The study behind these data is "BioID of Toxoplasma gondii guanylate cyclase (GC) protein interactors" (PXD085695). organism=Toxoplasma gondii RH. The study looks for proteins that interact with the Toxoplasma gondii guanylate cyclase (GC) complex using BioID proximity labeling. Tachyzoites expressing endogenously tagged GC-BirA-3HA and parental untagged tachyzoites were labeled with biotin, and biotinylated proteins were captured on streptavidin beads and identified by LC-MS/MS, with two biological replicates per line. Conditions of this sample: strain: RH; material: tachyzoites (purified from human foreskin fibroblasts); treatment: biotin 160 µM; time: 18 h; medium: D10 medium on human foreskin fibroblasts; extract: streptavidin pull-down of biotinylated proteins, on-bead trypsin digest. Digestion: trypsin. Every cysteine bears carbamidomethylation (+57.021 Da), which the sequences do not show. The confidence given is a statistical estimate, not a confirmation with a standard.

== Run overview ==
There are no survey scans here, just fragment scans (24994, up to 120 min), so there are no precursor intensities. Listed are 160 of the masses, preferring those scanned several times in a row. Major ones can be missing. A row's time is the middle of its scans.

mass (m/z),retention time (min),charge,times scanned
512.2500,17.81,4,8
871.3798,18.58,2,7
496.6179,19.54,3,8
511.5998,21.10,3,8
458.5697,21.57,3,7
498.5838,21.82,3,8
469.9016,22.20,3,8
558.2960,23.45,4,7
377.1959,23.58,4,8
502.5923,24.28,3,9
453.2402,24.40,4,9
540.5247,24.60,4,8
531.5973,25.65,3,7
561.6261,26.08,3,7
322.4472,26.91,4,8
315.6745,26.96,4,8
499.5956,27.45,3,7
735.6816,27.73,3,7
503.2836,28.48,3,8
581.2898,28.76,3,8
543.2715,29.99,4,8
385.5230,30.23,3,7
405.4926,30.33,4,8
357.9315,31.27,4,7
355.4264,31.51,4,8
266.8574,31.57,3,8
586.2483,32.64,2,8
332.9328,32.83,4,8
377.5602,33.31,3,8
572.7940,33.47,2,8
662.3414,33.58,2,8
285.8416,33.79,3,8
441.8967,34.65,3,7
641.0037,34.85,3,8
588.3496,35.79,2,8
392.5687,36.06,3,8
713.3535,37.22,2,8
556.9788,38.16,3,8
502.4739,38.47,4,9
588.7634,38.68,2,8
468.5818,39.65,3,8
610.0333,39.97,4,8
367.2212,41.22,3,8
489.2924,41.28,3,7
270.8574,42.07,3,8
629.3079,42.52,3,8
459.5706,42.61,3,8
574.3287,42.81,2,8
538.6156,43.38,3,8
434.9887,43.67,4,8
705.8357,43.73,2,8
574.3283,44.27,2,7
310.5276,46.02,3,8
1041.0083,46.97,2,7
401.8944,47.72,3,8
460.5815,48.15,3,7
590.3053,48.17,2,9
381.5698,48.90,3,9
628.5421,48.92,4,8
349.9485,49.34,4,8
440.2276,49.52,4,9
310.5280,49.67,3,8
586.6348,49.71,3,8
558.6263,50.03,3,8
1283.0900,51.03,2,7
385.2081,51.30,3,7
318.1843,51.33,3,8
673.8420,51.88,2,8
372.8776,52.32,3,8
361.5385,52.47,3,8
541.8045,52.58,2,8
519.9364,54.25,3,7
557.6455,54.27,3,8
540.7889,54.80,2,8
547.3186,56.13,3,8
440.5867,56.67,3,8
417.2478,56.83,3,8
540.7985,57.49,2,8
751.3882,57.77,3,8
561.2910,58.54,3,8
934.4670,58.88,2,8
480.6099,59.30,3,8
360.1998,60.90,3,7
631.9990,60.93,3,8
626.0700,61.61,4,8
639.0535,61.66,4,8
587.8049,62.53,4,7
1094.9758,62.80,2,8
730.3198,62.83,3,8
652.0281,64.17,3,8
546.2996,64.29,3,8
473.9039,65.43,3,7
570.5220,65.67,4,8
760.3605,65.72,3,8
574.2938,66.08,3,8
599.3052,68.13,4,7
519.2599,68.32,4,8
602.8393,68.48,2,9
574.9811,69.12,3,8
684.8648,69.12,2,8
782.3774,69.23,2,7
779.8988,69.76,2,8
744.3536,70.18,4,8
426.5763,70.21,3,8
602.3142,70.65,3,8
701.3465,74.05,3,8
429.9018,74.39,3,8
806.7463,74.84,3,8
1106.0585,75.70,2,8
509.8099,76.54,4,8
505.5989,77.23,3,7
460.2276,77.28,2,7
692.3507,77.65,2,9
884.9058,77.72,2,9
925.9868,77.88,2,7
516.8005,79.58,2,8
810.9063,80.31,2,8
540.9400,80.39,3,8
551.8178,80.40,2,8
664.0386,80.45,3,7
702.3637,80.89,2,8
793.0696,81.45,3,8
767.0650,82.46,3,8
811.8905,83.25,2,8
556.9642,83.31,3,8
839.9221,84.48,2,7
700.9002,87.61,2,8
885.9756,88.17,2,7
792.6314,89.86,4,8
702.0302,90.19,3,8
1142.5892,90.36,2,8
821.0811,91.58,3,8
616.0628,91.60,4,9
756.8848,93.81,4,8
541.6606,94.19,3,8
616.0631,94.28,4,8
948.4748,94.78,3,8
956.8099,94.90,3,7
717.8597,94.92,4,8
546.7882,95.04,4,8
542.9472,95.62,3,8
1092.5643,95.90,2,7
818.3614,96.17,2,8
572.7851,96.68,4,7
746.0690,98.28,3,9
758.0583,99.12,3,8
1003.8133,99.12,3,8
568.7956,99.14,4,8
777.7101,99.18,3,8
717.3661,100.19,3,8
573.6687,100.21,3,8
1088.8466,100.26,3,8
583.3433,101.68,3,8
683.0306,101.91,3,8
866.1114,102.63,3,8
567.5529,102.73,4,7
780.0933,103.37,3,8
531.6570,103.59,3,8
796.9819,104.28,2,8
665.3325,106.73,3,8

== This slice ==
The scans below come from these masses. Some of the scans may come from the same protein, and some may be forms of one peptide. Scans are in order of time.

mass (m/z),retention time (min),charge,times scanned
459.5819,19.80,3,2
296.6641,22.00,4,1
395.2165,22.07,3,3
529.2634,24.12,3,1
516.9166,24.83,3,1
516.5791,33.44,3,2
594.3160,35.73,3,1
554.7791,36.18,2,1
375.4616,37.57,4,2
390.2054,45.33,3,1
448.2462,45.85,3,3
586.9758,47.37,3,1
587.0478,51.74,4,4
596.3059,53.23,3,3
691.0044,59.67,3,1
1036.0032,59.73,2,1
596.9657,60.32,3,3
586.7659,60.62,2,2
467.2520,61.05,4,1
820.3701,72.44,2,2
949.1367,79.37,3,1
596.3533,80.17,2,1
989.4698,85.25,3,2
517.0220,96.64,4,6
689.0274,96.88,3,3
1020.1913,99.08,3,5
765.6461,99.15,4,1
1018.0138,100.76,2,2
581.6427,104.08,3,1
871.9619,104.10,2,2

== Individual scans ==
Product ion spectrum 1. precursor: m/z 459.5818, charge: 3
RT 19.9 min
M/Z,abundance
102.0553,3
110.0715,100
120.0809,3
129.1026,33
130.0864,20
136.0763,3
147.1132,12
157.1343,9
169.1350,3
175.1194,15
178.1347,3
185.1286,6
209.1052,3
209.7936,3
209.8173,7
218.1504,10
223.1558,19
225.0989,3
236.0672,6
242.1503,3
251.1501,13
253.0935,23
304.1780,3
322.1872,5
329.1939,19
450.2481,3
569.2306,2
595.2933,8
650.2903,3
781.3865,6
Fragment annotation: 110.0715: imm(H); 129.1026: y1-H2O; 130.0864: y1-NH3; 147.1132: y1; 209.1052: HA internal; 218.1504: y2; 223.1558: LH-CO internal; 225.0989: a2; 242.1503: AAV internal; 251.1501: LH internal; 253.0935: b2; 322.1872: LHA internal; 569.2306: b6; 650.2903: b7-H2O; 781.3865: b8
Sequence: DHTGGTVLHAAVAK (confidence 90%)
From: DHHC zinc finger domain-containing protein (BN1205_014050, B9PY64)

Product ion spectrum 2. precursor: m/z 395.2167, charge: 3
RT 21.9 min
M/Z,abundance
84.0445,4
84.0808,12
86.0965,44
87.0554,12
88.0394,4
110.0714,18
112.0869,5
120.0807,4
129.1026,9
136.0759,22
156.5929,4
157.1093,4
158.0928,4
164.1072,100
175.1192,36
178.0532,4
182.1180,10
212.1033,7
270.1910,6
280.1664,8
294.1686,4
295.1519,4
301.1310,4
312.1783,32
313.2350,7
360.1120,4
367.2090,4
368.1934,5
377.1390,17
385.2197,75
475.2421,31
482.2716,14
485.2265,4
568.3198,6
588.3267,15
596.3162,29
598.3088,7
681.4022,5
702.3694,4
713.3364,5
Fragment annotation: 86.0965: imm(L/I); 87.0554: imm(N); 88.0394: imm(D); 110.0714: imm(H); 112.0869: imm(R-NH3); 136.0759: imm(Y); 156.5929: y2++; 157.1093: y1-H2O; 158.0928: y1-NH3; 175.1192: y1; 212.1033: PN internal; 270.1910: b2; 294.1686: y2-H2O; 295.1519: y2-NH3; 301.1310: YH internal; 312.1783: y2; 367.2090: b3-H2O; 368.1934: b3-NH3; 385.2197: b3; 475.2421: y3; 482.2716: b4; 568.3198: a5; 588.3267: y4; 596.3162: b5; 702.3694: y5
Sequence: RLDPNLYHR (confidence 99%)
From: Acetyl-coA carboxylase (BN1205_071180, V4YZX5)

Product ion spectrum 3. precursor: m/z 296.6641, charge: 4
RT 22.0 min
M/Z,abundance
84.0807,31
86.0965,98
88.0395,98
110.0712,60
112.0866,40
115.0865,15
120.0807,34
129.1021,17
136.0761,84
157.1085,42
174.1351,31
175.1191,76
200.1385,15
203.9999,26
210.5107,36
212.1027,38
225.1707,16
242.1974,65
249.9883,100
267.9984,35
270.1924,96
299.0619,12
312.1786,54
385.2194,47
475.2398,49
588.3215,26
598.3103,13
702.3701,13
Same neutral mass as scan 2, in a different charge state and at about the same time. The peaks in common include that scan's b2, b3, y1, y2, y3, y4 and y5.
Fragment annotation: 86.0965: imm(L/I); 88.0395: imm(D); 110.0712: imm(H); 112.0866: imm(R-NH3); 136.0761: imm(Y); 157.1085: y1-H2O; 175.1191: y1; 212.1027: PN internal; 242.1974: a2; 270.1924: b2; 312.1786: y2; 385.2194: b3; 475.2398: y3; 588.3215: y4; 702.3701: y5
Sequence: RLDPNLYHR (confidence 99%)
From: Acetyl-coA carboxylase (BN1205_071180, V4YZX5)

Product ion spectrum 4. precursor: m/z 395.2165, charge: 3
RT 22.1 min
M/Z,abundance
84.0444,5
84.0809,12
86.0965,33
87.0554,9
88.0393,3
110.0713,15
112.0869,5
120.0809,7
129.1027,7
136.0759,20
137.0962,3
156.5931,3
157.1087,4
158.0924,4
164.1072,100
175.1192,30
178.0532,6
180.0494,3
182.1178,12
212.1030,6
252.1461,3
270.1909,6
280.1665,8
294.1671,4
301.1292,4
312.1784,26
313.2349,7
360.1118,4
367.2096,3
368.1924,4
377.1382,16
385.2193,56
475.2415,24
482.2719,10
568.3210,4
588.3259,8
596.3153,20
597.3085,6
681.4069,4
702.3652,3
Same neutral mass as scan 3, at another charge and at about the same time. Shared peaks include that scan's b2, b3, y1, y2, y3, y4 and y5.
Fragment annotation: 86.0965: imm(L/I); 87.0554: imm(N); 88.0393: imm(D); 110.0713: imm(H); 112.0869: imm(R-NH3); 136.0759: imm(Y); 156.5931: y2++; 157.1087: y1-H2O; 158.0924: y1-NH3; 175.1192: y1; 212.1030: PN internal; 270.1909: b2; 294.1671: y2-H2O; 301.1292: YH internal; 312.1784: y2; 367.2096: b3-H2O; 368.1924: b3-NH3; 385.2193: b3; 475.2415: y3; 482.2719: b4; 568.3210: a5; 588.3259: y4; 596.3153: b5; 702.3652: y5
Sequence: RLDPNLYHR (confidence 99%)
From: Acetyl-coA carboxylase (BN1205_071180, V4YZX5)

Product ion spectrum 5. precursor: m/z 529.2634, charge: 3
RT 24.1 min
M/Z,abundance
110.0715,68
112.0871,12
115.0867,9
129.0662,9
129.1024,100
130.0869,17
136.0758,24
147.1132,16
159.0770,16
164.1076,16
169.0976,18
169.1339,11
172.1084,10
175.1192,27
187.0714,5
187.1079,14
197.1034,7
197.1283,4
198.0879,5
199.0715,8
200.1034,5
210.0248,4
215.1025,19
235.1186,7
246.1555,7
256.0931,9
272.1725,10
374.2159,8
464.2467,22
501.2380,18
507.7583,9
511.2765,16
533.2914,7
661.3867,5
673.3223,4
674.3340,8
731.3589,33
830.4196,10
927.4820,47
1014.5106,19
Fragment annotation: 110.0715: imm(H); 112.0871: imm(R-NH3); 129.0662: GA internal; 136.0758: imm(Y); 159.0770: TG internal; 169.1339: PV-CO internal; 172.1084: AQ-CO internal; 175.1192: y1; 187.1079: a2; 197.1283: PV internal; 200.1034: AQ internal; 215.1025: b2; 246.1555: y2; 374.2159: y3; 464.2467: y8++; 507.7583: y9++; 511.2765: y4; 674.3340: y5; 731.3589: y6; 830.4196: y7; 927.4820: y8; 1014.5106: y9
Sequence: VDTGAQSPVGYHQAR (confidence 99%)
From: Uncharacterized protein (TGRH88_069820, A0A7J6K3F2)

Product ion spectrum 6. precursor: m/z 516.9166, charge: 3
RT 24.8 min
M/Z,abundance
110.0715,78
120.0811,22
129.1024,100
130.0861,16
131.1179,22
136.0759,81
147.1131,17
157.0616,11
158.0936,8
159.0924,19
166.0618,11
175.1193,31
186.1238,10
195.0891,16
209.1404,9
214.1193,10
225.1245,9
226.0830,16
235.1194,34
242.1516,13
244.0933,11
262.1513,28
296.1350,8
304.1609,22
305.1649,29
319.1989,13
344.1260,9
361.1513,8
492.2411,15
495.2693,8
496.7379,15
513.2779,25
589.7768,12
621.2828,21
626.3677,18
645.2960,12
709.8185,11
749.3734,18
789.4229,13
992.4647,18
Fragment annotation: 158.0936: y1-NH3; 159.0924: imm(W); 175.1193: y1; 225.1245: b2-NH3; 226.0830: GGE-H2O internal; 242.1516: b2; 244.0933: GGE internal; 262.1513: y2; 492.2411: y4; 496.7379: y9++; 589.7768: y10++; 621.2828: y5; 645.2960: y11-H2O++; 709.8185: y12-NH3++; 749.3734: y6; 992.4647: y9
Sequence: LQEWGGEKETESR (confidence 99%)
From: DEAD/DEAH box helicase domain-containing protein (BN1205_093710, B6KA36)

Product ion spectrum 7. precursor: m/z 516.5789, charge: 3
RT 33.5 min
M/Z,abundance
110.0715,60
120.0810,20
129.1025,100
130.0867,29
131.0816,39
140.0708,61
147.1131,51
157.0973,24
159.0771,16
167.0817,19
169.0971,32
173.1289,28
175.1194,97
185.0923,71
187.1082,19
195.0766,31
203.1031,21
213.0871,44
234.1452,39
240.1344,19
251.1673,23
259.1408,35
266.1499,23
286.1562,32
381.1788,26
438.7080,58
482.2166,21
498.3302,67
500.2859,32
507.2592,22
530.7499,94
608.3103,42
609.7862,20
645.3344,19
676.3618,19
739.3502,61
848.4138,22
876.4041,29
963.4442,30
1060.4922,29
Fragment annotation: 110.0715: imm(H); 129.1025: y1-H2O; 130.0867: y1-NH3; 131.0816: SA-CO internal; 147.1131: y1; 157.0973: PS-CO internal; 159.0771: SA internal; 167.0817: PS-H2O internal; 169.0971: AP internal; 185.0923: PS internal; 187.1082: VS internal; 203.1031: a2; 213.0871: b2-H2O; 234.1452: y2; 438.7080: y7++; 507.2592: y4; 530.7499: y9++; 608.3103: y5; 609.7862: y11++; 739.3502: y6; 876.4041: y7; 963.4442: y8; 1060.4922: y9
Sequence: ETVSAPSHMTCLSK (confidence 99%)
From: Elongation factor 2, putative (BN1205_043820, B6KID3)

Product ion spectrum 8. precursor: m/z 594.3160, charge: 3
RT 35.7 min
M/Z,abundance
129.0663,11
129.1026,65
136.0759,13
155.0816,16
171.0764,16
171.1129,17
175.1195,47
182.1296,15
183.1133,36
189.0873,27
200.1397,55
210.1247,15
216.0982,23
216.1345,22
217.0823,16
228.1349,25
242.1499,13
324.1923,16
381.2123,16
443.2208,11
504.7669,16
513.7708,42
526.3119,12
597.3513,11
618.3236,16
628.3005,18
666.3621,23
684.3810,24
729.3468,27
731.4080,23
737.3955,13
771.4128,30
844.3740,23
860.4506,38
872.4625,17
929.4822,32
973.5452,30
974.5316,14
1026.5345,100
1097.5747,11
Fragment annotation: 129.0663: GA internal; 155.0816: PG internal; 171.0764: TS-H2O internal; 171.1129: LG internal; 175.1195: y1; 189.0873: TS internal; 200.1397: a2; 210.1247: b2-H2O; 216.0982: GAS internal; 228.1349: b2; 242.1499: LGA internal; 324.1923: b3-NH3; 381.2123: b4-NH3; 504.7669: y10-H2O++; 513.7708: y10++; 526.3119: y4; 597.3513: y5; 666.3621: b8-H2O; 737.3955: b9-H2O; 771.4128: y7; 872.4625: y8; 929.4822: y9; 1026.5345: y10
Sequence: QVLGASGAAPGTSSATHLR (confidence 99%)
From: poly(A)-specific ribonuclease (BN1205_074125, V4Z9T3)

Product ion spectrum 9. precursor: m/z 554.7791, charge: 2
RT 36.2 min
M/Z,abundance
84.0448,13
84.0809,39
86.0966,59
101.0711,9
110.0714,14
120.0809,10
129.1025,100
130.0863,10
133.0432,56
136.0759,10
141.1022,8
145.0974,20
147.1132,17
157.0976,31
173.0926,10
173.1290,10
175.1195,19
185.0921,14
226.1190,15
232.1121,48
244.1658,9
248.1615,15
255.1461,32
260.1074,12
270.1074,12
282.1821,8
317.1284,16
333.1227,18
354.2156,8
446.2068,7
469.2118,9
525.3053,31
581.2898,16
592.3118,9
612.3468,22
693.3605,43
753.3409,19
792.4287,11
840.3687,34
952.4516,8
Fragment annotation: 84.0809: imm(K-NH3); 86.0966: imm(L/I); 129.1025: a2; 130.0863: y1-NH3; 133.0432: imm(C(cam)); 147.1132: y1; 157.0976: b2; 248.1615: y2; 317.1284: b3; 333.1227: TCA internal; 446.2068: TCAI internal; 592.3118: y5; 693.3605: y6; 792.4287: y7; 952.4516: y8
Sequence: GVCVTCAITK (confidence 99%)
From: DHHC zinc finger domain-containing protein (BN1205_014050, B9PY64)

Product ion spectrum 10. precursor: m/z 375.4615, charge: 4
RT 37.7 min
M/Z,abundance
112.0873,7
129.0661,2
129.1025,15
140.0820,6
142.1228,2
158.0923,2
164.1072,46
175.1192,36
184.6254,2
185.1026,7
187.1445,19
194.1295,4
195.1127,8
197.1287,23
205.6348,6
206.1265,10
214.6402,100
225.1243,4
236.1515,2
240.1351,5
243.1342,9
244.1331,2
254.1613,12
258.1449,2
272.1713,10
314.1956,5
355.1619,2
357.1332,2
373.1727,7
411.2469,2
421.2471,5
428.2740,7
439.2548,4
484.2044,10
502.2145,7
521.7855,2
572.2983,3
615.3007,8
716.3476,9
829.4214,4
Fragment annotation: 112.0873: imm(R-NH3); 158.0923: y1-NH3; 175.1192: y1; 206.1265: y3-NH3++; 214.6402: y3++; 225.1243: b2-H2O; 240.1351: EK-H2O internal; 243.1342: b2; 254.1613: PR internal; 258.1449: EK internal; 314.1956: y2-NH3; 355.1619: EKD-H2O internal; 373.1727: EKD internal; 411.2469: y3-NH3; 428.2740: y3; 439.2548: b4-H2O; 502.2145: EEKD internal; 521.7855: y8++
Sequence: ELLTLEEKDPRR (confidence 90%)
From: 40S ribosomal protein S9, putative (BN1205_003310, B9PQU8)

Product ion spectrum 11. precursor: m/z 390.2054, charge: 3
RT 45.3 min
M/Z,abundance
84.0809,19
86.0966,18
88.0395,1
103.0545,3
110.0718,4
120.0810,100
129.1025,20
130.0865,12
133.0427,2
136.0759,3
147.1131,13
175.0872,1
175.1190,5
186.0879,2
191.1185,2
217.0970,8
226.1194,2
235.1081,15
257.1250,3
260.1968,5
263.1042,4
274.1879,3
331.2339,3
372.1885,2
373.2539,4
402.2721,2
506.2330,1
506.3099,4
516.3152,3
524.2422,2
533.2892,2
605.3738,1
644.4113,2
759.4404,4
Fragment annotation: 84.0809: imm(K-NH3); 86.0966: imm(L/I); 88.0395: imm(D); 120.0810: imm(F); 129.1025: y1-H2O; 130.0865: y1-NH3; 147.1131: y1; 186.0879: NA internal; 235.1081: a2; 257.1250: NAA internal; 260.1968: y2; 263.1042: b2; 331.2339: y3; 402.2721: y4; 516.3152: y5; 644.4113: y6; 759.4404: y7
Sequence: FDFDKNAALK (confidence 99%)
From: Elongation factor 2, putative (BN1205_043820, B6KID3)

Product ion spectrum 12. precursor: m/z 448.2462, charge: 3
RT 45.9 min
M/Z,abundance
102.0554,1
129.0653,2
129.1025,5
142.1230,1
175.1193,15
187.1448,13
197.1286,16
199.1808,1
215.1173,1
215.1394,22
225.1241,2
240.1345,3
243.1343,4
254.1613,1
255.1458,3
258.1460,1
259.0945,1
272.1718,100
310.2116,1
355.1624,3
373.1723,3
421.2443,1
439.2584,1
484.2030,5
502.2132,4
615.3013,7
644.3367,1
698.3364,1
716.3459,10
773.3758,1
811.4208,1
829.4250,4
Against scan 10, this peptide measures about 156.10 Da lighter. Shared peaks include scan 10's b2 and y1. Shifted by that mass: that scan's y3 to 272.1718 (y2 here).
Fragment annotation: 102.0554: a1; 175.1193: y1; 215.1394: a2; 225.1241: b2-H2O; 240.1345: EK-H2O internal; 243.1343: b2; 254.1613: y2-H2O; 255.1458: y2-NH3; 258.1460: EK internal; 259.0945: EE internal; 272.1718: y2; 355.1624: EKD-H2O internal; 373.1723: EKD internal; 439.2584: b4-H2O; 502.2132: EEKD internal; 644.3367: y5; 773.3758: y6
Sequence: ELLTLEEKDPR (confidence 99%)
From: 40S ribosomal protein S9, putative (BN1205_003310, B9PQU8)

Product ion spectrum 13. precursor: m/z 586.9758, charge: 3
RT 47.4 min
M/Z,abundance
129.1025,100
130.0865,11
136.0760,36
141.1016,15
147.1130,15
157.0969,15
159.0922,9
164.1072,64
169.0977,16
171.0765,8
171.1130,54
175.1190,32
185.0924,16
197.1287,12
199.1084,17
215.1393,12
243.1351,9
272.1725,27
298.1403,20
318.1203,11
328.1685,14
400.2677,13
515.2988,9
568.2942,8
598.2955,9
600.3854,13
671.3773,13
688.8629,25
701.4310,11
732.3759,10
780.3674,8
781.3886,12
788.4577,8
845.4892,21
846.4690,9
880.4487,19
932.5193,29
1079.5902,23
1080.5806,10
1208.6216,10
Fragment annotation: 171.1130: a2; 175.1190: y1; 199.1084: b2; 272.1725: y2; 298.1403: PAE internal; 400.2677: y3; 600.3854: y5; 688.8629: y13++; 701.4310: y6; 732.3759: y14++; 788.4577: y7; 845.4892: y8; 932.5193: y9; 1079.5902: y10; 1208.6216: y11
Sequence: TPPSPAEFSGSTSLKPR (confidence 99%)
From: DHHC zinc finger domain-containing protein (BN1205_014050, B9PY64)

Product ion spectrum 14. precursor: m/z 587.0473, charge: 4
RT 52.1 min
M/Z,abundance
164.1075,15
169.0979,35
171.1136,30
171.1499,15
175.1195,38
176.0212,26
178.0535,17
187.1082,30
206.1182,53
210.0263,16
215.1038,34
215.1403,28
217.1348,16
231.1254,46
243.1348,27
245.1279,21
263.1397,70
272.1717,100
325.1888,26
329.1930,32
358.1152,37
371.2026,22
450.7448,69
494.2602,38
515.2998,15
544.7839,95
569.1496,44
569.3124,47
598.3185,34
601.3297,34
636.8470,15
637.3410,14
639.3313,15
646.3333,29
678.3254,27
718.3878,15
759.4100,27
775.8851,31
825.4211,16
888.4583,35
Fragment annotation: 175.1195: y1; 187.1082: a2; 215.1038: b2; 329.1930: y3; 450.7448: y9++; 494.2602: y10++; 544.7839: y11++; 601.3297: y12++; 636.8470: y13++; 639.3313: y7-NH3; 678.3254: b6-H2O; 718.3878: y14++; 775.8851: y15++; 825.4211: y16++
Sequence: VDSEKHVDYAITSPFGGGRPGR (confidence 99%)
From: 40S ribosomal protein S9, putative (BN1205_003310, B9PQU8)

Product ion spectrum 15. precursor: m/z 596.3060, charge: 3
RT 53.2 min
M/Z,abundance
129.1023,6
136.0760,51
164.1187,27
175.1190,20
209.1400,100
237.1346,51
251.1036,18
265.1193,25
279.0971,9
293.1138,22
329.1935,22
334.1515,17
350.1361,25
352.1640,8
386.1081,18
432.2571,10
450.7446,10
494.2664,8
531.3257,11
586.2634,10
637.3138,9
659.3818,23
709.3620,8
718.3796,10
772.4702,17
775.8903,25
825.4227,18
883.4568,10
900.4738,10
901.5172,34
Relative to scan 14, the neutral mass is about 558.26 Da lighter. Shared peaks include that scan's y1, y3, y9++, y10++, y14++, y15++ and y16++.
Fragment annotation: 136.0760: imm(Y); 175.1190: y1; 209.1400: a2; 237.1346: b2; 251.1036: DY-CO internal; 279.0971: DY internal; 329.1935: y3; 334.1515: b3-H2O; 350.1361: DYA internal; 352.1640: b3; 450.7446: y9++; 494.2664: y10++; 586.2634: b5; 718.3796: y14++; 775.8903: y15++; 825.4227: y16++; 883.4568: y9-NH3; 900.4738: y9
Sequence: HVDYAITSPFGGGRPGR (confidence 99%)
From: 40S ribosomal protein S9, putative (BN1205_003310, B9PQU8)

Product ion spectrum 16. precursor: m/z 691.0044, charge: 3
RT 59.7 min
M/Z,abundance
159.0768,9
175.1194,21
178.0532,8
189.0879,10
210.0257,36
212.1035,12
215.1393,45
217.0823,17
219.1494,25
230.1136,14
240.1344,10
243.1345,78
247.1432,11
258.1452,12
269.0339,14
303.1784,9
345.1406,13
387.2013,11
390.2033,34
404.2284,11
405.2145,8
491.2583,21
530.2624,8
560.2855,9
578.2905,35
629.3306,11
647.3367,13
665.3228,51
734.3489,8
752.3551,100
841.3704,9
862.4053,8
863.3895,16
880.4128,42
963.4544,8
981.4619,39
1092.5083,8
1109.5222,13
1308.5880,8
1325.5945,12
Fragment annotation: 159.0768: SA internal; 175.1194: y1; 189.0879: ST internal; 212.1035: QT-H2O internal; 215.1393: a2; 217.0823: SE internal; 219.1494: FV-CO internal; 230.1136: QT internal; 240.1344: VSA-H2O internal; 243.1345: b2; 247.1432: FV internal; 258.1452: VSA internal; 303.1784: y2; 345.1406: SEQ internal; 387.2013: y3-NH3; 390.2033: b3; 404.2284: y3; 405.2145: FVSA internal; 491.2583: y4; 560.2855: y5-H2O; 578.2905: y5; 629.3306: b6-H2O; 647.3367: b6; 665.3228: y6; 734.3489: y7-H2O; 752.3551: y7; 862.4053: y8-H2O; 863.3895: y8-NH3; 880.4128: y8; 963.4544: y9-H2O; 981.4619: y9; 1109.5222: y10; 1325.5945: y12
Sequence: LEFVSAVSEQTQSSSSTQR (confidence 99%)
From: Acetyl-coA carboxylase (BN1205_071180, V4YZX5)

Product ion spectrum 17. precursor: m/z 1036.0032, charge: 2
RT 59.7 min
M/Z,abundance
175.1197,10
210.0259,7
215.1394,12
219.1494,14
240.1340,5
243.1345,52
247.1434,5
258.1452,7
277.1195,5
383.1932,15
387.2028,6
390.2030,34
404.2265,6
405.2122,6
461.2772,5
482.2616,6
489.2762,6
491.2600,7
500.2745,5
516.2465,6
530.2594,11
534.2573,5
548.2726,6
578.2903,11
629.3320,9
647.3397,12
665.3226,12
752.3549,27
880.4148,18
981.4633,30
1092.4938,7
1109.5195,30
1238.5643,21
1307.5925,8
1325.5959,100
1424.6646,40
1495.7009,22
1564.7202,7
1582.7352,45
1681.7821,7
Same neutral mass as scan 16, at another charge and at about the same time. Recurring here: that scan's y4, y5, y6, y7, y8, y9, y10 and y12.
Fragment annotation: 175.1197: y1; 215.1394: a2; 219.1494: FV-CO internal; 240.1340: VSA-H2O internal; 243.1345: b2; 247.1434: FV internal; 258.1452: VSA internal; 277.1195: EF internal; 387.2028: y3-NH3; 390.2030: b3; 404.2265: y3; 405.2122: FVSA internal; 461.2772: a4; 489.2762: b4; 491.2600: y4; 578.2903: y5; 629.3320: b6-H2O; 647.3397: b6; 665.3226: y6; 752.3549: y7; 880.4148: y8; 981.4633: y9; 1092.4938: y10-NH3; 1109.5195: y10; 1238.5643: y11; 1307.5925: y12-H2O; 1325.5959: y12; 1424.6646: y13; 1495.7009: y14; 1564.7202: y15-H2O; 1582.7352: y15
Sequence: LEFVSAVSEQTQSSSSTQR (confidence 99%)
From: Acetyl-coA carboxylase (BN1205_071180, V4YZX5)

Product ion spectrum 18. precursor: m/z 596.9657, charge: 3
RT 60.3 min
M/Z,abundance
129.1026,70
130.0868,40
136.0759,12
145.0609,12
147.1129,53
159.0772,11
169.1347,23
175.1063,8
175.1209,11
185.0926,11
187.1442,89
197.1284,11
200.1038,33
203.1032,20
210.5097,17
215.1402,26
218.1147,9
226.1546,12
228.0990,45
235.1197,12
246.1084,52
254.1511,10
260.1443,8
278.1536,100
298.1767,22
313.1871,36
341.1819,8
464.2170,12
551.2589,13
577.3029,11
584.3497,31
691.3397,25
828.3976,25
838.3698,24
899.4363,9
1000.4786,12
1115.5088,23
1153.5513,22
Fragment annotation: 129.1026: y1-H2O; 130.0868: y1-NH3; 145.0609: b2; 147.1129: y1; 159.0772: GT internal; 175.1063: TT-CO internal; 185.0926: TT-H2O internal; 187.1442: TL-CO internal; 197.1284: TL-H2O internal; 203.1032: TT internal; 215.1402: TL internal; 218.1147: a3; 228.0990: b3-H2O; 246.1084: b3; 260.1443: y2-H2O; 278.1536: y2; 341.1819: b4-H2O; 464.2170: y4; 577.3029: y5; 691.3397: y6; 828.3976: y7; 899.4363: y8; 1000.4786: y9; 1115.5088: y10
Sequence: SGTLTTLDTAHNIADMK (confidence 99%)
From: Elongation factor 2, putative (BN1205_043820, B6KID3)

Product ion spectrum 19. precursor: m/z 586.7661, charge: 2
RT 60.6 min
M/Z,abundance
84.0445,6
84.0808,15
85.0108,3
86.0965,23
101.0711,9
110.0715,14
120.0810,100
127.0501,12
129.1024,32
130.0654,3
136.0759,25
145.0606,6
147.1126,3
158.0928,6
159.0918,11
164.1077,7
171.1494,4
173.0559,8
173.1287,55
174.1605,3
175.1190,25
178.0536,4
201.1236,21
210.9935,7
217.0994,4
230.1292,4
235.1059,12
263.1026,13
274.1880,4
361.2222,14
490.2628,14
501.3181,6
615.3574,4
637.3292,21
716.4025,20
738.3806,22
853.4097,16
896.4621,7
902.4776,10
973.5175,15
Fragment annotation: 84.0445: imm(E-H2O); 120.0810: imm(F); 145.0606: a2; 158.0928: y1-NH3; 173.0559: b2; 175.1190: y1; 235.1059: DF-CO internal; 263.1026: DF internal; 274.1880: y2; 361.2222: y3; 490.2628: y4; 637.3292: y5; 738.3806: y6; 853.4097: y7
Sequence: GDFDTFESVR (confidence 99%)
From: ATP-binding cassette sub-family F member 1 (BN1205_010090, A0A0F7URF8)
Probable co-eluting peptide: TVAWTNALAAR, charge 2, m/z 587.32; its peaks: 201.1236: b2; 501.3181: y5; 615.3574: y6; 716.4025: y7; 973.5175: y9

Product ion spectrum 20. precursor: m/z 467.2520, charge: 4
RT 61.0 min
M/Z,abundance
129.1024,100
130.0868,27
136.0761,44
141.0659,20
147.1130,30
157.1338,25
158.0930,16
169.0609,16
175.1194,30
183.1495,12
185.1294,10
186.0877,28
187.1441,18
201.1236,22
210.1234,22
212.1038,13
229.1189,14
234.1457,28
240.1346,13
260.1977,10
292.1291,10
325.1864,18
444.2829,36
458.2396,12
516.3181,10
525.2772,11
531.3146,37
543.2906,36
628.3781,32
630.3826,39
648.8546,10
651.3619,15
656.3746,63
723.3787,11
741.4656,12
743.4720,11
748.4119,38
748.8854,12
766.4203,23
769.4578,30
Compared with scan 11, this peptide measures about 697.38 Da heavier. The peaks in common include that scan's y1, y2 and y5.
Fragment annotation: 129.1024: y1-H2O; 130.0868: y1-NH3; 147.1130: y1; 158.0930: a2; 169.0609: b2-NH3; 186.0877: b2; 260.1977: y2; 516.3181: y5; 648.8546: y11++; 748.8854: y13++
Sequence: ANALAEKFDFDKNAALK (confidence 90%)
From: Elongation factor 2, putative (BN1205_043820, B6KID3)

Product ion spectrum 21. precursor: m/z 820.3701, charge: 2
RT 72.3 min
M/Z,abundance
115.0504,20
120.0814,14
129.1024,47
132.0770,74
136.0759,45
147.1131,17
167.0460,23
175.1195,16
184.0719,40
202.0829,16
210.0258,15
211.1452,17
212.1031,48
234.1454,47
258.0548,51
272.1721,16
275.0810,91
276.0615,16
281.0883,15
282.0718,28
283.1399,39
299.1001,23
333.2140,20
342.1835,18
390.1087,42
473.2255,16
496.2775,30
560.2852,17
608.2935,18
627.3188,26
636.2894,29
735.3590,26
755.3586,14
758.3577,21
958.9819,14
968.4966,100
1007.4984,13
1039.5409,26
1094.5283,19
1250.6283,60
Fragment annotation: 129.1024: y1-H2O; 136.0759: imm(Y); 147.1131: y1; 211.1452: PL internal; 212.1031: PN internal; 234.1454: y2; 258.0548: b2-NH3; 275.0810: b2; 283.1399: PNA internal; 333.2140: y3; 342.1835: PLM internal; 390.1087: b3; 473.2255: PLMM internal; 496.2775: y4; 627.3188: y5; 636.2894: PLMMY internal; 735.3590: PLMMYV internal; 758.3577: y6; 968.4966: y8; 1039.5409: y9; 1250.6283: y11
Sequence: NCDPNAPLMMYVSK (confidence 99%)
From: Elongation factor 2, putative (BN1205_043820, B6KID3)

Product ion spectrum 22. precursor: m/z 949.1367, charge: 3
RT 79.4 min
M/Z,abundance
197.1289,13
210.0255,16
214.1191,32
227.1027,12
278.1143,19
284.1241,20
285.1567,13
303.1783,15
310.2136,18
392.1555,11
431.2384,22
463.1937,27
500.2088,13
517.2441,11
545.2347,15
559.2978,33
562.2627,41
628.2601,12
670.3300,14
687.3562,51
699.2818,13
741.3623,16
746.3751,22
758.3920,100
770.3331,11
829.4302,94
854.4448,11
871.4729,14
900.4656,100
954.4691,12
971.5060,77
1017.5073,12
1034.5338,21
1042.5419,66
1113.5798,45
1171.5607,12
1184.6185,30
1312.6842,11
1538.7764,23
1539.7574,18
Fragment annotation: 197.1289: PV internal; 214.1191: b2; 227.1027: PE internal; 278.1143: NY internal; 284.1241: PEG internal; 285.1567: AAAA internal; 303.1783: y2; 310.2136: PVL internal; 392.1555: NYN internal; 431.2384: y3; 463.1937: NYNA internal; 545.2347: b5-NH3; 559.2978: y4; 562.2627: b5; 670.3300: y5-NH3; 687.3562: y5; 741.3623: b7-NH3; 758.3920: b7; 829.4302: y7; 854.4448: b8-NH3; 871.4729: b8; 900.4656: y8; 971.5060: y9; 1017.5073: b9-NH3; 1034.5338: b9; 1042.5419: y10; 1113.5798: y11; 1184.6185: y12; 1312.6842: y14; 1538.7764: y16
Sequence: VNYNAPVLYGTDPEGAAAAAAAAQQQQR (confidence 99%)
From: ATP-binding cassette sub-family F member 1 (BN1205_010090, A0A0F7URF8)

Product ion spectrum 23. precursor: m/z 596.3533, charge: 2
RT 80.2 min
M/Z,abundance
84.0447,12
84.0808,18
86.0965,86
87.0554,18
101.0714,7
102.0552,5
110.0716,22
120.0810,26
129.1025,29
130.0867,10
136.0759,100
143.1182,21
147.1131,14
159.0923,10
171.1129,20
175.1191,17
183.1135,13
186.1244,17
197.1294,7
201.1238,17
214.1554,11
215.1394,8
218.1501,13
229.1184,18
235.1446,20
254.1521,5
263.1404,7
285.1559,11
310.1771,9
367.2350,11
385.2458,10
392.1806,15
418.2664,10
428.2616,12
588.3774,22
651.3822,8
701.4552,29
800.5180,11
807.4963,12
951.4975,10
Fragment annotation: 84.0808: imm(K-NH3); 86.0965: imm(L/I); 129.1025: y1-H2O; 130.0867: y1-NH3; 136.0759: imm(Y); 143.1182: LG-CO internal; 147.1131: y1; 171.1129: LG internal; 197.1294: LT-H2O internal; 201.1238: a2; 215.1394: LT internal; 218.1501: y2; 229.1184: b2; 235.1446: YV-CO internal; 263.1404: YV internal; 385.2458: LGLT internal; 392.1806: b3; 418.2664: y4; 588.3774: y6; 701.4552: y7; 800.5180: y8
Sequence: LDYVLGLTVAK (confidence 99%)
From: 40S ribosomal protein S9, putative (BN1205_003310, B9PQU8)

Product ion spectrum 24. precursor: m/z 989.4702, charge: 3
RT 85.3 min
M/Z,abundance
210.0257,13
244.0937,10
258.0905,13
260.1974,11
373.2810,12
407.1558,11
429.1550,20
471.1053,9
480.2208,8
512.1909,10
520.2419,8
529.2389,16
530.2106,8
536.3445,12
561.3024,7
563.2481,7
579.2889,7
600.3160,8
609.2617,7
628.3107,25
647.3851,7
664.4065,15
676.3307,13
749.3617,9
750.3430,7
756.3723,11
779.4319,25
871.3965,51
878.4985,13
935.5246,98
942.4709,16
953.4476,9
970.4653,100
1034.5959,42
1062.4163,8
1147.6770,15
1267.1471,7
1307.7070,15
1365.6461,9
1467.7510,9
Fragment annotation: 244.0937: QD internal; 258.0905: PC internal; 260.1974: y2; 373.2810: y3; 407.1558: DQY internal; 429.1550: PCGN internal; 480.2208: HVQD internal; 520.2419: DQYL internal; 529.2389: b4; 536.3445: y4; 600.3160: a5; 628.3107: b5; 647.3851: y5-NH3; 664.4065: y5; 750.3430: b13++; 756.3723: b6; 779.4319: y6; 871.3965: b7; 878.4985: y7; 935.5246: y8; 942.4709: a8; 953.4476: b8-NH3; 970.4653: b8; 1034.5959: y9; 1147.6770: y10; 1307.7070: y11; 1467.7510: y12
Sequence: YVEHVQDVPCGNTCCLVGVDQYLLK (confidence 99%)
From: Elongation factor 2, putative (BN1205_043820, B6KID3)

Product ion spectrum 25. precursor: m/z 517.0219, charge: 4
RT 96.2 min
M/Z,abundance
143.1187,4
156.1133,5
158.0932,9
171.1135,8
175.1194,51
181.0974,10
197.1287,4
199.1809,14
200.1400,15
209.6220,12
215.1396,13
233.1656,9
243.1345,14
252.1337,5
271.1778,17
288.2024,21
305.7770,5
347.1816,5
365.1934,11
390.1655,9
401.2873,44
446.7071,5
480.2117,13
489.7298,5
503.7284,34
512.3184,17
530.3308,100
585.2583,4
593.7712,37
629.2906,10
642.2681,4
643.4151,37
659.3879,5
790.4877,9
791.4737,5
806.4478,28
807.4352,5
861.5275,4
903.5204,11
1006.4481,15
Fragment annotation: 158.0932: y1-NH3; 175.1194: y1; 200.1400: a2; 215.1396: LE-CO internal; 243.1345: LE internal; 271.1778: y2-NH3; 288.2024: y2; 347.1816: b3-H2O; 365.1934: b3; 401.2873: y3; 446.7071: b8++; 503.7284: b9++; 512.3184: y4-H2O; 530.3308: y4; 593.7712: b11-H2O++; 629.2906: b12-H2O++; 643.4151: y5; 790.4877: y6; 861.5275: y7; 1006.4481: b9
Sequence: NLHGFAHDNPTAFLEILR (confidence 99%)
From: Acetyl-coA carboxylase (BN1205_071180, V4YZX5)

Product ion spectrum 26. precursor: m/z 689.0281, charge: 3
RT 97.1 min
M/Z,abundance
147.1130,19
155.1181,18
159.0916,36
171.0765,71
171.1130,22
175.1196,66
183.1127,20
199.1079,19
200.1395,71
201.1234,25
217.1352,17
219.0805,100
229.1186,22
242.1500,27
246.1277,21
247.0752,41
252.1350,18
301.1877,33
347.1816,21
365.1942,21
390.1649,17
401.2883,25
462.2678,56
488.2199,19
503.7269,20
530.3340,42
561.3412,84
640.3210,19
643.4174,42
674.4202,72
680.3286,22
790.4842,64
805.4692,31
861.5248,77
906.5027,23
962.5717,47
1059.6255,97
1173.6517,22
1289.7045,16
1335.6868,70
The same neutral mass as scan 25, at another charge. Shared peaks include scan 25's b3, b9++, y1, y3, y4, y5, y6 and y7.
Fragment annotation: 171.1130: PT-CO internal; 175.1196: y1; 199.1079: PT internal; 200.1395: a2; 347.1816: b3-H2O; 365.1942: b3; 401.2883: y3; 503.7269: b9++; 530.3340: y4; 640.3210: b6; 643.4174: y5; 790.4842: y6; 861.5248: y7; 962.5717: y8; 1059.6255: y9; 1173.6517: y10
Sequence: NLHGFAHDNPTAFLEILR (confidence 99%)
From: Acetyl-coA carboxylase (BN1205_071180, V4YZX5)

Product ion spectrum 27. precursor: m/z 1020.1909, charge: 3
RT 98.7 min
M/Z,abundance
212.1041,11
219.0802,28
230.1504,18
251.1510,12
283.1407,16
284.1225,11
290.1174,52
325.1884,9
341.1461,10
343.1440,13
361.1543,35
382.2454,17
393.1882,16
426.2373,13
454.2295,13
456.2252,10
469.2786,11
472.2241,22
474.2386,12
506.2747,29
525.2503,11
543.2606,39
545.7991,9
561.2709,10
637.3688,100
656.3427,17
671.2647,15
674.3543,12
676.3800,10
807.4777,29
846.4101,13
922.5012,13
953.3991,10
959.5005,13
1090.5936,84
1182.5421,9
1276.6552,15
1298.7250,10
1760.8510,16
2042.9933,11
Fragment annotation: 212.1041: PN internal; 219.0802: b2; 230.1504: TK internal; 251.1510: HL internal; 283.1407: PNA internal; 284.1225: GEP internal; 290.1174: b3; 341.1461: APGD internal; 343.1440: b4-H2O; 361.1543: b4; 382.2454: y3; 393.1882: PASH internal; 454.2295: PADGL internal; 456.2252: b5-H2O; 469.2786: y4; 474.2386: b5; 506.2747: PASHL internal; 543.2606: b6-H2O; 545.7991: y11++; 561.2709: b6; 637.3688: y6; 656.3427: b7-H2O; 674.3543: b7; 807.4777: y8; 922.5012: y9; 1090.5936: y11; 1276.6552: y13; 1298.7250: b13; 1760.8510: y18; 2042.9933: y21
Sequence: SMAALSLITKPNAPGDNTGEPADGLPASHLI (confidence 50%); SMAALSLITKPNAPGDNTGEPADGLPASHLL (confidence 50%)
From: Acetyl-coA carboxylase (BN1205_071180, V4YZX5)

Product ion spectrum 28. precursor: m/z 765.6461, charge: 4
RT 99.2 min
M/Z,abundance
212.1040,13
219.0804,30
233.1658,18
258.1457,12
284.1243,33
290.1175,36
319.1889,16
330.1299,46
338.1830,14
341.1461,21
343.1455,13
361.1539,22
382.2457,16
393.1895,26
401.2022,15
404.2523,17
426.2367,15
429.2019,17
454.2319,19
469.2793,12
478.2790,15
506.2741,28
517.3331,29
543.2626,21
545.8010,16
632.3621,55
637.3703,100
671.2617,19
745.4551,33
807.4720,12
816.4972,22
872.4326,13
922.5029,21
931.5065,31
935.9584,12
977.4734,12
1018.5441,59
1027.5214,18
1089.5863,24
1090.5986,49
Fragment annotation: 219.0804: b2; 284.1243: GEP internal; 290.1175: b3; 319.1889: y6++; 338.1830: SHL internal; 341.1461: APGD internal; 343.1455: b4-H2O; 361.1539: b4; 382.2457: y3; 393.1895: PASH internal; 454.2319: PADGL internal; 469.2793: y4; 506.2741: PASHL internal; 543.2626: b6-H2O; 545.8010: y11++; 637.3703: y6; 807.4720: y8; 922.5029: y9; 1090.5986: y11
Sequence: SMAALSLITKPNAPGDNTGEPADGLPASHLI via the M+1 peak (confidence 45%); SMAALSLITKPNAPGDNTGEPADGLPASHLL via the M+1 peak (confidence 45%)
From: Acetyl-coA carboxylase (BN1205_071180, V4YZX5)

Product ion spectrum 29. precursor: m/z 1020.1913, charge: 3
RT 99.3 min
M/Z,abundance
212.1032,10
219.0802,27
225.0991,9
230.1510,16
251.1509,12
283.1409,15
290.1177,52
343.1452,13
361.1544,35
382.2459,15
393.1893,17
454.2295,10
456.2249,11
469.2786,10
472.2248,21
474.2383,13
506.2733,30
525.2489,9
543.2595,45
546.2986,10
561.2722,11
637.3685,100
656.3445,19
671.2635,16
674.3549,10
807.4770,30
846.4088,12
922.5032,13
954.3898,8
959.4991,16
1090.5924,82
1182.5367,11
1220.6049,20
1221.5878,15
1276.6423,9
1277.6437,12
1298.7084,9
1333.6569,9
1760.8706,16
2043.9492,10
Fragment annotation: 212.1032: PN internal; 219.0802: b2; 225.0991: SH internal; 230.1510: TK internal; 251.1509: HL internal; 283.1409: PNA internal; 290.1177: b3; 343.1452: b4-H2O; 361.1544: b4; 382.2459: y3; 393.1893: PASH internal; 454.2295: PADGL internal; 456.2249: b5-H2O; 469.2786: y4; 474.2383: b5; 506.2733: PASHL internal; 543.2595: b6-H2O; 561.2722: b6; 637.3685: y6; 656.3445: b7-H2O; 674.3549: b7; 807.4770: y8; 922.5032: y9; 1090.5924: y11; 1298.7084: b13
Sequence: SMAALSLITKPNAPGDNTGEPADGLPASHLI (confidence 45%); SMAALSLITKPNAPGDNTGEPADGLPASHLL (confidence 45%)
From: Acetyl-coA carboxylase (BN1205_071180, V4YZX5)

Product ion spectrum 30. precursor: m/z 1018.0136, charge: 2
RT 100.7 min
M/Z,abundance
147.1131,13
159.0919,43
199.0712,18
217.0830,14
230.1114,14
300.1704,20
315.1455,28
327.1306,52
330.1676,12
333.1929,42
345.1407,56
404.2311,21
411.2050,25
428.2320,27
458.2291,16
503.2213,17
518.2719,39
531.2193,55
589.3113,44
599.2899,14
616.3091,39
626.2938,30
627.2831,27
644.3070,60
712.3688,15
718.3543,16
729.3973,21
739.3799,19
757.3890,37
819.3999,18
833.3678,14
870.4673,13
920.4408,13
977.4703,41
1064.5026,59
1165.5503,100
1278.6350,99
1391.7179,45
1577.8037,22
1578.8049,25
Fragment annotation: -
Sequence: no reliable match
Some peaks fit a peptide that may have been co-isolated: INTQWLLTSGTTEANAWK, charge 2, m/z 1017.52; its peaks: 147.1131: y1; 333.1929: y2; 404.2311: y3; 518.2719: y4; 589.3113: y5; 718.3543: y6; 819.3999: y7; 920.4408: y8; 977.4703: y9; 1064.5026: y10; 1165.5503: y11; 1278.6350: y12; 1391.7179: y13; 1577.8037: y14

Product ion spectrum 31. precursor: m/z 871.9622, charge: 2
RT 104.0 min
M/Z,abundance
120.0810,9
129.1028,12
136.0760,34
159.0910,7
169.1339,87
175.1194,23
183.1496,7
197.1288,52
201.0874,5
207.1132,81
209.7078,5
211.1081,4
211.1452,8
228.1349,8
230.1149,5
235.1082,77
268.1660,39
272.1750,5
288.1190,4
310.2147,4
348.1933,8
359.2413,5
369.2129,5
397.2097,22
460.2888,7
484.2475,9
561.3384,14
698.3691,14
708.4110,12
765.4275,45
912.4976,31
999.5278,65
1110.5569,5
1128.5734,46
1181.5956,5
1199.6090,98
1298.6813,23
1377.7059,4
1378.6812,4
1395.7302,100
Fragment annotation: 120.0810: imm(F); 136.0760: imm(Y); 169.1339: PV-CO internal; 175.1194: y1; 183.1496: LP-CO internal; 197.1288: PV internal; 201.0874: AE internal; 207.1132: a2; 211.1452: LP internal; 235.1082: b2; 268.1660: PVA internal; 288.1190: AES internal; 310.2147: LPV internal; 348.1933: b3; 359.2413: y3; 397.2097: PVAE internal; 460.2888: y4; 561.3384: y5; 698.3691: y13++; 708.4110: y6; 765.4275: y7; 912.4976: y8; 999.5278: y9; 1110.5569: y10-H2O; 1128.5734: y10; 1181.5956: y11-H2O; 1199.6090: y11; 1298.6813: y12; 1395.7302: y13
Sequence: AYLPVAESFGFTTALR (confidence 99%)
From: Elongation factor 2, putative (BN1205_043820, B6KID3)

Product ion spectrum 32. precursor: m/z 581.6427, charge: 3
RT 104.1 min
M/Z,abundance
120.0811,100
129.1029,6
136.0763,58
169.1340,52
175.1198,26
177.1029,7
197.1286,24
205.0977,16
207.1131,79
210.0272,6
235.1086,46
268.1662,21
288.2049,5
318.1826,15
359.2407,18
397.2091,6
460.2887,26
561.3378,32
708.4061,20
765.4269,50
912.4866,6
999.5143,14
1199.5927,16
The same neutral mass as scan 31, at another charge and at about the same time. The peaks in common include scan 31's y3, y4, y5, y6, y7, y8, y9 and y11.
Fragment annotation: 120.0811: imm(F); 136.0763: imm(Y); 169.1340: PV-CO internal; 175.1198: y1; 177.1029: FG-CO internal; 197.1286: PV internal; 205.0977: FG internal; 207.1131: a2; 235.1086: b2; 268.1662: PVA internal; 288.2049: y2; 359.2407: y3; 397.2091: PVAE internal; 460.2887: y4; 561.3378: y5; 708.4061: y6; 765.4269: y7; 912.4866: y8; 999.5143: y9; 1199.5927: y11
Sequence: AYLPVAESFGFTTALR (confidence 99%)
From: Elongation factor 2, putative (BN1205_043820, B6KID3)

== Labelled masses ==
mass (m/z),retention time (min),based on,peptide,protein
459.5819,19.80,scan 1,DHTGGTVLHAAVAK,DHHC zinc finger domain-containing protein (B9PY64)
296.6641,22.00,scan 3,RLDPNLYHR,Acetyl-coA carboxylase (V4YZX5)
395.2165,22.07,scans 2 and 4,RLDPNLYHR,Acetyl-coA carboxylase (V4YZX5)
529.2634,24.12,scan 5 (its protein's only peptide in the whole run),VDTGAQSPVGYHQAR,Uncharacterized protein (A0A7J6K3F2) (rests on one peptide)
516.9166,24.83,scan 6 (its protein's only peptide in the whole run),LQEWGGEKETESR,DEAD/DEAH box helicase domain-containing protein (B6KA36) (rests on one peptide)
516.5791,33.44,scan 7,ETVSAPSHMTCLSK,"Elongation factor 2, putative (B6KID3)"
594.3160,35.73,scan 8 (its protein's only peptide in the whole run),QVLGASGAAPGTSSATHLR,poly(A)-specific ribonuclease (V4Z9T3) (rests on one peptide)
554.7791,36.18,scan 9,GVCVTCAITK,DHHC zinc finger domain-containing protein (B9PY64)
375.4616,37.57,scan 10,ELLTLEEKDPRR,"40S ribosomal protein S9, putative (B9PQU8)"
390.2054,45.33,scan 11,FDFDKNAALK,"Elongation factor 2, putative (B6KID3)"
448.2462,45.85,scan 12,ELLTLEEKDPR,"40S ribosomal protein S9, putative (B9PQU8)"
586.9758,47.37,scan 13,TPPSPAEFSGSTSLKPR,DHHC zinc finger domain-containing protein (B9PY64)
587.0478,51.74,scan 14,VDSEKHVDYAITSPFGGGRPGR,"40S ribosomal protein S9, putative (B9PQU8)"
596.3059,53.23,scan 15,HVDYAITSPFGGGRPGR,"40S ribosomal protein S9, putative (B9PQU8)"
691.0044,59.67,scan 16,LEFVSAVSEQTQSSSSTQR,Acetyl-coA carboxylase (V4YZX5)
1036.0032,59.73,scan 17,LEFVSAVSEQTQSSSSTQR,Acetyl-coA carboxylase (V4YZX5)
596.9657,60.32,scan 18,SGTLTTLDTAHNIADMK,"Elongation factor 2, putative (B6KID3)"
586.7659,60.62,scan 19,GDFDTFESVR,ATP-binding cassette sub-family F member 1 (A0A0F7URF8)
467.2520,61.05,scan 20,ANALAEKFDFDKNAALK,"Elongation factor 2, putative (B6KID3)"
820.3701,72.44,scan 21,NCDPNAPLMMYVSK,"Elongation factor 2, putative (B6KID3)"
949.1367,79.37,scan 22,VNYNAPVLYGTDPEGAAAAAAAAQQQQR,ATP-binding cassette sub-family F member 1 (A0A0F7URF8)
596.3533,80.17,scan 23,LDYVLGLTVAK,"40S ribosomal protein S9, putative (B9PQU8)"
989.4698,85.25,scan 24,YVEHVQDVPCGNTCCLVGVDQYLLK,"Elongation factor 2, putative (B6KID3)"
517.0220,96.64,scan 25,NLHGFAHDNPTAFLEILR,Acetyl-coA carboxylase (V4YZX5)
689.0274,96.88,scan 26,NLHGFAHDNPTAFLEILR,Acetyl-coA carboxylase (V4YZX5)
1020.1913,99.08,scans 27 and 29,SMAALSLITKPNAPGDNTGEPADGLPASHLI (I or L uncertain),Acetyl-coA carboxylase (V4YZX5)
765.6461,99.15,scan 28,SMAALSLITKPNAPGDNTGEPADGLPASHLI via the M+1 peak (I or L uncertain),Acetyl-coA carboxylase (V4YZX5)
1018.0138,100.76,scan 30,not assigned,-
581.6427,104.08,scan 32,AYLPVAESFGFTTALR,"Elongation factor 2, putative (B6KID3)"
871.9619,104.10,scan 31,AYLPVAESFGFTTALR,"Elongation factor 2, putative (B6KID3)"

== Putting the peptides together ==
- Scans 1, 9 and 13: 3 peptides of DHHC zinc finger domain-containing protein (BN1205_014050, B9PY64). These scans cover residues 297-310, 588-597 and 906-922 of its 971 residues.
- Scans 2, 3, 4, 16, 17, 25, 26, 27, 28 and 29: 4 peptides of Acetyl-coA carboxylase (BN1205_071180, V4YZX5). These scans cover residues 3324-3400 of its 3400 residues.
- Scans 7, 11, 18, 20, 21, 24, 31 and 32: 7 peptides of Elongation factor 2, putative (BN1205_043820, B6KID3). These scans cover residues 361-374, 431-472, 555-568, 606-622 and 760-775 of its 832 residues.
- Scans 10, 12, 14, 15 and 23: 5 peptides of 40S ribosomal protein S9, putative (BN1205_003310, B9PQU8). These scans cover residues 58-69, 93-103 and 150-171 of its 188 residues.
- Scans 19 and 22: 2 peptides of ATP-binding cassette sub-family F member 1 (BN1205_010090, A0A0F7URF8). These scans cover residues 154-181 and 462-471 of its 811 residues.